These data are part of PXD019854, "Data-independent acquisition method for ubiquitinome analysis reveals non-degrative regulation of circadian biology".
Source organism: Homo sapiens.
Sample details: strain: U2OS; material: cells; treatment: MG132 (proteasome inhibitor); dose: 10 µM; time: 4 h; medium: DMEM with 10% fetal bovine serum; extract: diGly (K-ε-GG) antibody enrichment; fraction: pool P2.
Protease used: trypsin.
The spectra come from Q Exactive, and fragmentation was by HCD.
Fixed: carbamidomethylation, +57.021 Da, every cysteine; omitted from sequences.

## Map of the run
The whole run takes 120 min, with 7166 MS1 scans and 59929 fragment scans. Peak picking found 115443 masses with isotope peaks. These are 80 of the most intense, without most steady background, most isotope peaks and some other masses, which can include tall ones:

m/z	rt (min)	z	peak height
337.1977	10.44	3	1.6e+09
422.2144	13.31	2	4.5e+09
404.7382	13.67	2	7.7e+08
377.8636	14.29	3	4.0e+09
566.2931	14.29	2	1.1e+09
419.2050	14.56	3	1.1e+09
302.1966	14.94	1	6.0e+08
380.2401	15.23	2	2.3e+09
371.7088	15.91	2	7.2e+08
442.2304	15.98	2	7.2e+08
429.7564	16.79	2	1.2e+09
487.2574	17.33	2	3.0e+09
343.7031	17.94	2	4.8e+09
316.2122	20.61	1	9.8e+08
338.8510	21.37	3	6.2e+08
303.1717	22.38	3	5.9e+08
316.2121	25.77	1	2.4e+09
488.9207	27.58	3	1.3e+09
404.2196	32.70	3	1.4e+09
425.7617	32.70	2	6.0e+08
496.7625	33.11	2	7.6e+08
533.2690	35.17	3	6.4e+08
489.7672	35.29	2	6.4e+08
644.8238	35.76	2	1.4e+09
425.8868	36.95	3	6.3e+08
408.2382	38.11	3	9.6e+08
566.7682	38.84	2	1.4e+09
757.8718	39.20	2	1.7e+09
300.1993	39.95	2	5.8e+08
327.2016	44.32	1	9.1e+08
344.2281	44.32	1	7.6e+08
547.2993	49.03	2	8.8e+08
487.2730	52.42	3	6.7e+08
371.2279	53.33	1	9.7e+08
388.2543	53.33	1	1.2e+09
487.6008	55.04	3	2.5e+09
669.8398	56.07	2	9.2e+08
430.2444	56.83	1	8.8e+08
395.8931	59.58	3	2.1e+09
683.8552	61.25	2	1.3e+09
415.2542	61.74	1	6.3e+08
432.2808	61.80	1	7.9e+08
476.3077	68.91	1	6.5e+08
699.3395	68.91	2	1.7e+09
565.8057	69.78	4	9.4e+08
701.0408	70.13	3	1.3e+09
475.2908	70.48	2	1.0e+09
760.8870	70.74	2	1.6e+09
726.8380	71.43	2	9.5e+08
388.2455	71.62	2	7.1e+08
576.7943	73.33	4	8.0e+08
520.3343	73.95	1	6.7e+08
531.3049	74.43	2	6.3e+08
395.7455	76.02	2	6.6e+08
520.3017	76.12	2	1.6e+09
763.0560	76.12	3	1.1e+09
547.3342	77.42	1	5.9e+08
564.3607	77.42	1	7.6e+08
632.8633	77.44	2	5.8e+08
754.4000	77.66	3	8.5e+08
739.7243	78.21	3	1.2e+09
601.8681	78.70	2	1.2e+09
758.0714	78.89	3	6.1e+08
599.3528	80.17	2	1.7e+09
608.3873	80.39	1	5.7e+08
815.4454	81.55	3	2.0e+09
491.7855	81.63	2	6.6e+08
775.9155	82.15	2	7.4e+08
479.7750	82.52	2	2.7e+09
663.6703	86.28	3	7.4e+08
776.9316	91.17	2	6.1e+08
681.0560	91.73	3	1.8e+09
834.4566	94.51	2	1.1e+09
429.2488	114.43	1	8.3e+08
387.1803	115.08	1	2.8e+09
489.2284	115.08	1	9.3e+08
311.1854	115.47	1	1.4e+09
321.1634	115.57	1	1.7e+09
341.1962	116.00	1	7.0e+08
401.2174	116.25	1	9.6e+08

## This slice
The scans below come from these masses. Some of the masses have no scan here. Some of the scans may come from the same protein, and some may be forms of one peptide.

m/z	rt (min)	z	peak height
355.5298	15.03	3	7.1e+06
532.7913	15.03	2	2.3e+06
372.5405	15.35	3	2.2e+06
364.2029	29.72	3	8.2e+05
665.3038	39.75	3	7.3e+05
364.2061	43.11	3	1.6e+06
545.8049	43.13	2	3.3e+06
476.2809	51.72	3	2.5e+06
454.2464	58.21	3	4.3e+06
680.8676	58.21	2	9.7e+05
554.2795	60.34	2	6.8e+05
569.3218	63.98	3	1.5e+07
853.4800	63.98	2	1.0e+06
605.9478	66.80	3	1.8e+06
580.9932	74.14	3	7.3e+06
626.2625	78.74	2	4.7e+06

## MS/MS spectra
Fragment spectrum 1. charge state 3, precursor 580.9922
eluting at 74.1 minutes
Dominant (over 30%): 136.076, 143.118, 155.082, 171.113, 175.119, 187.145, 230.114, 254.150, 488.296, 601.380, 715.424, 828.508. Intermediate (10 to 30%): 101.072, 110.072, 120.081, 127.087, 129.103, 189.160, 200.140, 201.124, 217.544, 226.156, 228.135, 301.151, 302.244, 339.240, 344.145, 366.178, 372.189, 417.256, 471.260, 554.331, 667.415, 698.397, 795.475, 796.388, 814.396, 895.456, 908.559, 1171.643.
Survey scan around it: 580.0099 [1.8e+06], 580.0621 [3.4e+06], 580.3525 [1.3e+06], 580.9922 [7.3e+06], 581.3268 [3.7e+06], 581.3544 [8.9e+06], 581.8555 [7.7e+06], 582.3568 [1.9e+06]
Shortlist:
  VATQAVEDVLNIAK[+114.0429]R - 99%
What each peak is: 101.07 -> immonium Q | 143.12 -> a2 | 171.11 -> b2 | 175.12 -> y1 | 200.14 -> int(LN-CO) | 228.14 -> int(LN) | 230.11 -> int(TQ) | 254.15 -> b3-H2O | 301.15 -> int(ATQ) | 344.15 -> int(VED) | 372.19 -> int(ATQA) | 417.26 -> y2 | 471.26 -> b5 | 488.30 -> y3 | 601.38 -> y4 | 698.40 -> y5-NH3 | 715.42 -> y5 | 796.39 -> b8-H2O | 814.40 -> b8 | 828.51 -> y6 | 895.46 -> b9-H2O | 1171.64 -> y9

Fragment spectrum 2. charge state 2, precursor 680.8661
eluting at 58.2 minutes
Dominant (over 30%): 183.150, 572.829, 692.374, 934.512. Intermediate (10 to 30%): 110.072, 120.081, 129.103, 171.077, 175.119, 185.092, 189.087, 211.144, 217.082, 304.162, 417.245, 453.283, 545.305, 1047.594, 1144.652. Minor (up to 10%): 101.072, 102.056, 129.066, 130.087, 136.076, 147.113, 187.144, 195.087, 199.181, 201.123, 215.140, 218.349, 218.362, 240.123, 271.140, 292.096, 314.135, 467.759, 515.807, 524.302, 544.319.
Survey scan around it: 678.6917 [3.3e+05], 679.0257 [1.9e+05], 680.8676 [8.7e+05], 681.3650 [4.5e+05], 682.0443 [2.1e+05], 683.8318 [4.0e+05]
Shortlist:
  TDPLK[+114.0429]FQIER - 99%
What each peak is: 101.07 -> immonium Q | 102.06 -> immonium E | 120.08 -> immonium F | 175.12 -> y1 | 183.15 -> int(PL-CO) | 189.09 -> a2 | 211.14 -> int(PL) | 217.08 -> b2 | 304.16 -> y2 | 314.14 -> b3 | 417.25 -> y3 | 453.28 -> int(PLK[+114.0429]) | 467.76 -> y6++ | 524.30 -> y7++ | 545.31 -> y4 | 572.83 -> y8++ | 692.37 -> y5 | 934.51 -> y6 | 1047.59 -> y7 | 1144.65 -> y8

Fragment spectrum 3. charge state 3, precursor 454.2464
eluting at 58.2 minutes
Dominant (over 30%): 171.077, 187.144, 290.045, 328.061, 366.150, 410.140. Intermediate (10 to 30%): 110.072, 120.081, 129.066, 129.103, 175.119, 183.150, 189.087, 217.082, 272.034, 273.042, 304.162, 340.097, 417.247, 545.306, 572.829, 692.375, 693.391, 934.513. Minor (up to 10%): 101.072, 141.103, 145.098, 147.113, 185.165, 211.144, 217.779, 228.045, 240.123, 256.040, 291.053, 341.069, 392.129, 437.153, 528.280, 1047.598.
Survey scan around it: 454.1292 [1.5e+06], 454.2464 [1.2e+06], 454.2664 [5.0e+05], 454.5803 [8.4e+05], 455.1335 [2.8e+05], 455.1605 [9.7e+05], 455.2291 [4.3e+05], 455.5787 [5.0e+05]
Same neutral mass as scan 2, at another charge and at about the same time. Recurring here: scan 2's y1, y2, y3, y4, y5, y6, y7 and y8++.
Shortlist:
  TDPLK[+114.0429]FQIER - 99%
What each peak is: 101.07 -> immonium Q | 120.08 -> immonium F | 175.12 -> y1 | 189.09 -> a2 | 217.08 -> b2 | 304.16 -> y2 | 417.25 -> y3 | 528.28 -> y4-NH3 | 545.31 -> y4 | 572.83 -> y8++ | 692.38 -> y5 | 934.51 -> y6 | 1047.60 -> y7

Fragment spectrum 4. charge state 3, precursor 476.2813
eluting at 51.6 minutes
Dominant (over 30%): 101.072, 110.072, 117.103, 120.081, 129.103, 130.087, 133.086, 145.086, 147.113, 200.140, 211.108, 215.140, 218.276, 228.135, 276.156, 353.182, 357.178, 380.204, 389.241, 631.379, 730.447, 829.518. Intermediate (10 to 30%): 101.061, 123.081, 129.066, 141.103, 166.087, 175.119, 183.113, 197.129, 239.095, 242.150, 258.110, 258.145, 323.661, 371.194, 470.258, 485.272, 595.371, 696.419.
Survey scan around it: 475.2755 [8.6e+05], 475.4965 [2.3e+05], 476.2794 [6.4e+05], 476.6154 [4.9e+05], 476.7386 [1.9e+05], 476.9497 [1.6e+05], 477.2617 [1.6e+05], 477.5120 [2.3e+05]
Shortlist:
  VQEIQVVK[+114.0429]LEK - 99%
What each peak is: 101.07 -> immonium Q | 129.10 -> y1-H2O | 130.09 -> y1-NH3 | 147.11 -> y1 | 200.14 -> a2 | 211.11 -> b2-NH3 | 228.14 -> b2 | 242.15 -> int(IQ) | 258.11 -> int(QE) | 258.15 -> y2-H2O | 276.16 -> y2 | 353.18 -> int(QEI-H2O) | 357.18 -> b3 | 371.19 -> int(QEI) | 389.24 -> y3 | 470.26 -> b4 | 485.27 -> int(K[+114.0429]LE) | 631.38 -> y4 | 730.45 -> y5 | 829.52 -> y6

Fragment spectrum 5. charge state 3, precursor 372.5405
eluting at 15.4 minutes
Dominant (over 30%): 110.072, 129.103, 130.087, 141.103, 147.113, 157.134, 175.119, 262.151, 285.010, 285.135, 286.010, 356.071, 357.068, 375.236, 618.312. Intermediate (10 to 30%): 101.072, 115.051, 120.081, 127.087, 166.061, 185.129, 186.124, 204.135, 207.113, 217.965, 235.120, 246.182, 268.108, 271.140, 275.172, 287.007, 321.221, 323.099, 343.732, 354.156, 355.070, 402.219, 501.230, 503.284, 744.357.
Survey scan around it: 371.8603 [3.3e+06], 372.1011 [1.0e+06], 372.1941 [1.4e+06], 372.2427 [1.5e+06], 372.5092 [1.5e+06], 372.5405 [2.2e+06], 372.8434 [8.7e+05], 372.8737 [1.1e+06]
Shortlist:
  QIAEGEK[+114.0429]VK - 65%
What each peak is: 101.07 -> a1 | 129.10 -> y1-H2O | 130.09 -> y1-NH3 | 147.11 -> y1 | 246.18 -> y2 | 402.22 -> y6++

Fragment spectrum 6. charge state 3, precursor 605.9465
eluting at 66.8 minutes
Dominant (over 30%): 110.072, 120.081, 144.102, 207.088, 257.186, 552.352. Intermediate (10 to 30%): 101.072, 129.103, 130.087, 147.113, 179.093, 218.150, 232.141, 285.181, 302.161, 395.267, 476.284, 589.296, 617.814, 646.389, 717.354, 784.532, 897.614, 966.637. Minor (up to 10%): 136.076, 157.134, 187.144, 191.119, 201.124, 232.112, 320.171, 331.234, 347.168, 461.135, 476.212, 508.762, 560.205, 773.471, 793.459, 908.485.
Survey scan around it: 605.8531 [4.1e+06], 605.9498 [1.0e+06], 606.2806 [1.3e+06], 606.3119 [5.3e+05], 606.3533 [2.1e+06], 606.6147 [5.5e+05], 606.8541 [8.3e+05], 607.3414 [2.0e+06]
Shortlist:
  DDM[+15.9949]TVCVADFGLSK[+114.0429]K - 90%
What each peak is: 120.08 -> immonium F | 129.10 -> y1-H2O | 130.09 -> y1-NH3 | 147.11 -> y1 | 461.14 -> b4-H2O | 476.28 -> y3 | 560.21 -> b5-H2O | 646.39 -> y5 | 793.46 -> y6 | 908.49 -> y7

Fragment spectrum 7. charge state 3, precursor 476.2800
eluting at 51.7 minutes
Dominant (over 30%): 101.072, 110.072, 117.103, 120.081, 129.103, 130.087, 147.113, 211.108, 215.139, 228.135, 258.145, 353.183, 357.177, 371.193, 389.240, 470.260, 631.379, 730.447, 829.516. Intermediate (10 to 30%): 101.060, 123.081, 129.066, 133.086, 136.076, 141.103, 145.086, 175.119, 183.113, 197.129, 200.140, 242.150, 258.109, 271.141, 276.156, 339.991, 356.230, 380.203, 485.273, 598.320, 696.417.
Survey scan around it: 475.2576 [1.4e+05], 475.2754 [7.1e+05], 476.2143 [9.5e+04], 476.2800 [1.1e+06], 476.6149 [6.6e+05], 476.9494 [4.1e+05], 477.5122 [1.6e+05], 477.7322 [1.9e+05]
Same precursor as scan 4 and at about the same time. Recurring here: that scan's b3, b4, y1, y2, y3, y4, y5 and y6.
Shortlist:
  VQEIQVVK[+114.0429]LEK - 99%
What each peak is: 101.07 -> immonium Q | 129.10 -> y1-H2O | 130.09 -> y1-NH3 | 147.11 -> y1 | 200.14 -> a2 | 211.11 -> b2-NH3 | 228.14 -> b2 | 242.15 -> int(IQ) | 258.11 -> int(QE) | 258.15 -> y2-H2O | 276.16 -> y2 | 353.18 -> int(QEI-H2O) | 356.23 -> int(K[+114.0429]L) | 357.18 -> b3 | 371.19 -> int(QEI) | 389.24 -> y3 | 470.26 -> b4 | 485.27 -> int(K[+114.0429]LE) | 598.32 -> b5 | 631.38 -> y4 | 730.45 -> y5 | 829.52 -> y6

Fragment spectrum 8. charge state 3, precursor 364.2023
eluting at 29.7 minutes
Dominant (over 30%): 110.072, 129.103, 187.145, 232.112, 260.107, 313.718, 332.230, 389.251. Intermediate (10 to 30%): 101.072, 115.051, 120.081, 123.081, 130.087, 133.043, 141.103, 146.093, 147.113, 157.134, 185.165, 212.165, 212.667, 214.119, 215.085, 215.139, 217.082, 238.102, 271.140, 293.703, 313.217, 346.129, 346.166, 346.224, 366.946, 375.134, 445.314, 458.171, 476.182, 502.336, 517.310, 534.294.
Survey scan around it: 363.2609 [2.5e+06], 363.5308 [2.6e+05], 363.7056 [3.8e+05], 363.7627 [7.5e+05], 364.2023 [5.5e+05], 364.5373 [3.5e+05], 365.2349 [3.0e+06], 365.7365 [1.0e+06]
Shortlist:
  CVDTILK[+114.0429]K - 90%
What each peak is: 129.10 -> y1-H2O | 130.09 -> y1-NH3 | 133.04 -> a1 | 147.11 -> y1 | 232.11 -> a2 | 260.11 -> b2 | 375.13 -> b3 | 389.25 -> y2 | 458.17 -> b4-H2O | 476.18 -> b4 | 502.34 -> y3

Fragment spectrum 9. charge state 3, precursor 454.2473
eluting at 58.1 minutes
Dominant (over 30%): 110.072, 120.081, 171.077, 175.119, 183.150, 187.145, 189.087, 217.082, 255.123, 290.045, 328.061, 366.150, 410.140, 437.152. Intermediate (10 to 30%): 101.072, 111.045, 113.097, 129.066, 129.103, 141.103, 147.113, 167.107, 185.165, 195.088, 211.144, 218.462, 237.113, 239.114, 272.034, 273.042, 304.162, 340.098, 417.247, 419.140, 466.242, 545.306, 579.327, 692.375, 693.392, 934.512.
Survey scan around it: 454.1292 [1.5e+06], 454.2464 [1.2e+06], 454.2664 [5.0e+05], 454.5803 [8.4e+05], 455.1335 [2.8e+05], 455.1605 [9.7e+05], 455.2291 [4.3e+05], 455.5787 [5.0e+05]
Same neutral mass as scan 2, in a different charge state and at about the same time. The peaks in common include that scan's b2, y1, y2, y3, y4, y5 and y6.
Shortlist:
  TDPLK[+114.0429]FQIER - 99%
What each peak is: 101.07 -> immonium Q | 120.08 -> immonium F | 175.12 -> y1 | 189.09 -> a2 | 217.08 -> b2 | 304.16 -> y2 | 417.25 -> y3 | 545.31 -> y4 | 692.38 -> y5 | 934.51 -> y6

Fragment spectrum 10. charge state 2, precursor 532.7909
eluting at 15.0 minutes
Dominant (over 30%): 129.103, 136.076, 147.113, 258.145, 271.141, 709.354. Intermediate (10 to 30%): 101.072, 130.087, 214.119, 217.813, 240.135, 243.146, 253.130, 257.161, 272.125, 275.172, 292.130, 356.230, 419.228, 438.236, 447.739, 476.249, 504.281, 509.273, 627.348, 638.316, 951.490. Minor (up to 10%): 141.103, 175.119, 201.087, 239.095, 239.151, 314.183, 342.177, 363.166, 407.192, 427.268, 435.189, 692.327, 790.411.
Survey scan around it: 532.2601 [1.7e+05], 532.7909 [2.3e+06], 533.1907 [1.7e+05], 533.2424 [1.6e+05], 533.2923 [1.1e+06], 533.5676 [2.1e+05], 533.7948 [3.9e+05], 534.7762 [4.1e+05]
Shortlist:
  LK[+114.0429]AEAYQK - 99%
What each peak is: 101.07 -> immonium Q | 129.10 -> y1-H2O | 130.09 -> y1-NH3 | 136.08 -> immonium Y | 147.11 -> y1 | 201.09 -> int(AE) | 257.16 -> y2-H2O | 258.15 -> y2-NH3 | 272.13 -> int(AEA) | 275.17 -> y2 | 292.13 -> int(YQ) | 314.18 -> int(K[+114.0429]A) | 356.23 -> b2 | 363.17 -> int(AYQ) | 427.27 -> b3 | 435.19 -> int(AEAY) | 438.24 -> y3 | 476.25 -> y7++ | 509.27 -> y4 | 627.35 -> b5 | 638.32 -> y5 | 692.33 -> y6-NH3 | 709.35 -> y6 | 790.41 -> b6 | 951.49 -> y7

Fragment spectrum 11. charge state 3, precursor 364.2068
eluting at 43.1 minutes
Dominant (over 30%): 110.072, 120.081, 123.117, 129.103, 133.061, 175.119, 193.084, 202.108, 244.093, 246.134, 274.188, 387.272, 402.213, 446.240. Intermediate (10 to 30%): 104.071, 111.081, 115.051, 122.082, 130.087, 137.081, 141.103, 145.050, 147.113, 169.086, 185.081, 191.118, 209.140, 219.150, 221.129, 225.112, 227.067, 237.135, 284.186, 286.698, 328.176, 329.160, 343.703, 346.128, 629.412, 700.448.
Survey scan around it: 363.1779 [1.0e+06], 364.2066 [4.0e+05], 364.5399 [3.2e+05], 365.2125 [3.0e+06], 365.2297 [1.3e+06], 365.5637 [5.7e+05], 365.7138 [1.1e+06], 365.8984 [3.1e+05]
Shortlist:
  DQFAK[+114.0429]LVR - 99%
What each peak is: 120.08 -> immonium F | 175.12 -> y1 | 227.07 -> b2-NH3 | 244.09 -> b2 | 274.19 -> y2 | 387.27 -> y3 | 629.41 -> y4 | 700.45 -> y5

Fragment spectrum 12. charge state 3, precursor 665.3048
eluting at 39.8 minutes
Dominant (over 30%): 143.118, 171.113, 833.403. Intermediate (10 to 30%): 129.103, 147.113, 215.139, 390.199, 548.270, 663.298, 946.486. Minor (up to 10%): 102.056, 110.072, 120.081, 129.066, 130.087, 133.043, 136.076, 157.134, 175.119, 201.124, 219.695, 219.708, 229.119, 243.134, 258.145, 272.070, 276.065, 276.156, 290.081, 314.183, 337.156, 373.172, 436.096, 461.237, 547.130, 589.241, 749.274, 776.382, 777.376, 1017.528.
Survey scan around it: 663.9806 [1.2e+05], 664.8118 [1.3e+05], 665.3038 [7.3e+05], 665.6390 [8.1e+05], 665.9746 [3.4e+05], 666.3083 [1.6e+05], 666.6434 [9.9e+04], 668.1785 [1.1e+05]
Shortlist:
  AVECCDK[+114.0429]ALGLDSANEK - 99%
What each peak is: 102.06 -> immonium E | 129.10 -> y1-H2O | 130.09 -> y1-NH3 | 133.04 -> immonium C(cam) | 143.12 -> a2 | 147.11 -> y1 | 171.11 -> b2 | 201.12 -> int(VE-CO) | 229.12 -> int(VE) | 258.15 -> y2-H2O | 272.07 -> int(EC-H2O) | 276.07 -> int(CD) | 276.16 -> y2 | 290.08 -> int(EC) | 314.18 -> int(K[+114.0429]A) | 373.17 -> y3-NH3 | 390.20 -> y3 | 436.10 -> int(CCD) | 461.24 -> y4 | 548.27 -> y5 | 589.24 -> int(CDK[+114.0429]A) | 663.30 -> y6 | 776.38 -> y7 | 833.40 -> y8 | 946.49 -> y9 | 1017.53 -> y10

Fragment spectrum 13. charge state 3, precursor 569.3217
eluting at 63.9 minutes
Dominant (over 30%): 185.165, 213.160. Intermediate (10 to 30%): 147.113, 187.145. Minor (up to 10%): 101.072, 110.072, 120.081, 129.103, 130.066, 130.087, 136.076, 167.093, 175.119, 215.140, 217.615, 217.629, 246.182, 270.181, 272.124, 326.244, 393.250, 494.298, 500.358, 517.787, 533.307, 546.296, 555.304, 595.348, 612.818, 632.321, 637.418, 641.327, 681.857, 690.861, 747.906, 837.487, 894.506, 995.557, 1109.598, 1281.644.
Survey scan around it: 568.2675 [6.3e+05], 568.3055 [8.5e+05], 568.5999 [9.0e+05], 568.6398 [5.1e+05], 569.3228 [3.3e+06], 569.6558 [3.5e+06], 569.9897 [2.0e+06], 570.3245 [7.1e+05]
Shortlist:
  LVLVGDGGTGK[+114.0429]TTFVK - 99%
What each peak is: 120.08 -> immonium F | 129.10 -> y1-H2O | 130.09 -> y1-NH3 | 147.11 -> y1 | 185.17 -> a2 | 213.16 -> b2 | 246.18 -> y2 | 270.18 -> int(LVG) | 272.12 -> int(VGD) | 326.24 -> b3 | 393.25 -> y3 | 494.30 -> y4 | 517.79 -> y9-H2O++ | 546.30 -> y10-H2O++ | 555.30 -> y10++ | 595.35 -> y5 | 612.82 -> y11++ | 632.32 -> y12-H2O++ | 641.33 -> y12++ | 681.86 -> y13-H2O++ | 690.86 -> y13++ | 837.49 -> y6 | 894.51 -> y7 | 995.56 -> y8 | 1109.60 -> y10 | 1281.64 -> y12

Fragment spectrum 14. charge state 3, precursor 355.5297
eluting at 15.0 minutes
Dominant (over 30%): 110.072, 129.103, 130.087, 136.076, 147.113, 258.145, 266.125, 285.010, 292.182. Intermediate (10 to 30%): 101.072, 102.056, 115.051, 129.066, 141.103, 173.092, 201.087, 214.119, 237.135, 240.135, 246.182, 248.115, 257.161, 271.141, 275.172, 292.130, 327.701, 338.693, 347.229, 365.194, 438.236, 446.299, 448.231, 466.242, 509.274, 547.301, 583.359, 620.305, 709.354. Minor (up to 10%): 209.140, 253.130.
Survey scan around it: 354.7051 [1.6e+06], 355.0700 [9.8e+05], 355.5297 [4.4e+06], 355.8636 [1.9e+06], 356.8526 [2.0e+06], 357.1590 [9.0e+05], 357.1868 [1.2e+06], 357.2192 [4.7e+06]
The same neutral mass as scan 10, in a different charge state and at about the same time. The peaks in common include scan 10's y1, y2, y3, y4 and y6.
Shortlist:
  LK[+114.0429]AEAYQK - 99%
What each peak is: 101.07 -> immonium Q | 102.06 -> immonium E | 129.10 -> y1-H2O | 130.09 -> y1-NH3 | 136.08 -> immonium Y | 147.11 -> y1 | 257.16 -> y2-H2O | 258.15 -> y2-NH3 | 275.17 -> y2 | 438.24 -> y3 | 509.27 -> y4 | 620.31 -> y5-H2O | 709.35 -> y6

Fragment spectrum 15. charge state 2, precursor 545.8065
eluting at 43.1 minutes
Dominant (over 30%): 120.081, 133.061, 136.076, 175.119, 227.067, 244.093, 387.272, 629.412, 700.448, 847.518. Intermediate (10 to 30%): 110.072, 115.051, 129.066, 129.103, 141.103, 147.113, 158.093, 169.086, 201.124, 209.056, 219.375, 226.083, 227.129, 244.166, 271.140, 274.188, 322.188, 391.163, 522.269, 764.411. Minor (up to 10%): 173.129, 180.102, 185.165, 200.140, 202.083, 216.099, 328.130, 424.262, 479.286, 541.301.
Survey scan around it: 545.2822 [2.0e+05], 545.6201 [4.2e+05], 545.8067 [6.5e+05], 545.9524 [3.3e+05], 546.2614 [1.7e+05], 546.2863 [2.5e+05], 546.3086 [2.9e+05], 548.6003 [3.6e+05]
The same neutral mass as scan 11, in a different charge state and at about the same time. Shared peaks include scan 11's b2, y1, y2, y3, y4 and y5.
Shortlist:
  DQFAK[+114.0429]LVR - 99%
What each peak is: 120.08 -> immonium F | 158.09 -> y1-NH3 | 175.12 -> y1 | 216.10 -> a2 | 226.08 -> b2-H2O | 227.07 -> b2-NH3 | 244.09 -> b2 | 274.19 -> y2 | 387.27 -> y3 | 391.16 -> b3 | 424.26 -> y6++ | 629.41 -> y4 | 700.45 -> y5 | 847.52 -> y6

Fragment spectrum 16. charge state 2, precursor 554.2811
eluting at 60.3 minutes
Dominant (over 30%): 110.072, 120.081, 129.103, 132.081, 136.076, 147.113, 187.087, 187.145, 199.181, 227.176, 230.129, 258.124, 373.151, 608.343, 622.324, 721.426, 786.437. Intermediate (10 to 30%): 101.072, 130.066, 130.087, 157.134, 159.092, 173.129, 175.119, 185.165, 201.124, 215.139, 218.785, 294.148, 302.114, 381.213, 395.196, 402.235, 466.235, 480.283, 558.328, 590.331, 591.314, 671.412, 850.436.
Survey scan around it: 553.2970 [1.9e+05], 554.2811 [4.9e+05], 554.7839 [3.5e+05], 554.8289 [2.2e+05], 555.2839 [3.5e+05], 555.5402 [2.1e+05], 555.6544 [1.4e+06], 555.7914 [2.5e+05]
Shortlist:
  AWDIGVATM[+15.9949]K - 99%
What each peak is: 129.10 -> y1-H2O | 130.09 -> y1-NH3 | 147.11 -> y1 | 159.09 -> immonium W | 230.13 -> a2 | 258.12 -> b2 | 294.15 -> y2 | 373.15 -> b3 | 395.20 -> y3 | 402.24 -> y4-CH4SO | 466.24 -> y4 | 558.33 -> y6-CH4SO | 622.32 -> y6 | 671.41 -> y7-CH4SO | 786.44 -> y8-CH4SO | 850.44 -> y8

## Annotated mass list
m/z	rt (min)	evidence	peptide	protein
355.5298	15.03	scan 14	LK[+114.0429]AEAYQK	FLOT2
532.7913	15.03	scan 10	LK[+114.0429]AEAYQK	FLOT2
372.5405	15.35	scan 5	QIAEGEK[+114.0429]VK (uncertain)	FLOT2, if the peptide is right
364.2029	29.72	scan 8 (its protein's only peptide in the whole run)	CVDTILK[+114.0429]K	LMBRD2 (rests on one peptide)
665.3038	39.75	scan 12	AVECCDK[+114.0429]ALGLDSANEK	FKBP5
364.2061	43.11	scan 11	DQFAK[+114.0429]LVR	FLOT2
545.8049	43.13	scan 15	DQFAK[+114.0429]LVR	FLOT2
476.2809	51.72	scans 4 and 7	VQEIQVVK[+114.0429]LEK	MRPL19
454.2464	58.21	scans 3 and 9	TDPLK[+114.0429]FQIER	MRPL19
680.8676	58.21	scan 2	TDPLK[+114.0429]FQIER	MRPL19
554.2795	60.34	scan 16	AWDIGVATM[+15.9949]K	FKBP5
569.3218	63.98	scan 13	LVLVGDGGTGK[+114.0429]TTFVK	RAN
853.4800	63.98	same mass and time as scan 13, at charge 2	LVLVGDGGTGK[+114.0429]TTFVK	RAN
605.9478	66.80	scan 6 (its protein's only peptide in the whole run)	DDM[+15.9949]TVCVADFGLSK[+114.0429]K	MERTK (rests on one peptide)
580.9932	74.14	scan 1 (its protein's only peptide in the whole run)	VATQAVEDVLNIAK[+114.0429]R	NADK2 (rests on one peptide)
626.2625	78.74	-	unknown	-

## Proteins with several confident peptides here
- Scans 2, 3, 4, 7 and 9: 2 peptides of Large ribosomal subunit protein bL19m (MRPL19, P49406). These scans cover residues 87-96 and 171-181 of its 292 residues.
- Scans 10, 11, 14 and 15: 2 peptides of Flotillin-2 (FLOT2, Q14254). These scans cover residues 128-135 and 343-350 of its 428 residues. Scan 5 may belong here too.
- Scans 12 and 16: 2 peptides of Peptidyl-prolyl cis-trans isomerase FKBP5 (FKBP5, Q13451). These scans cover residues 89-98 and 336-352 of its 457 residues.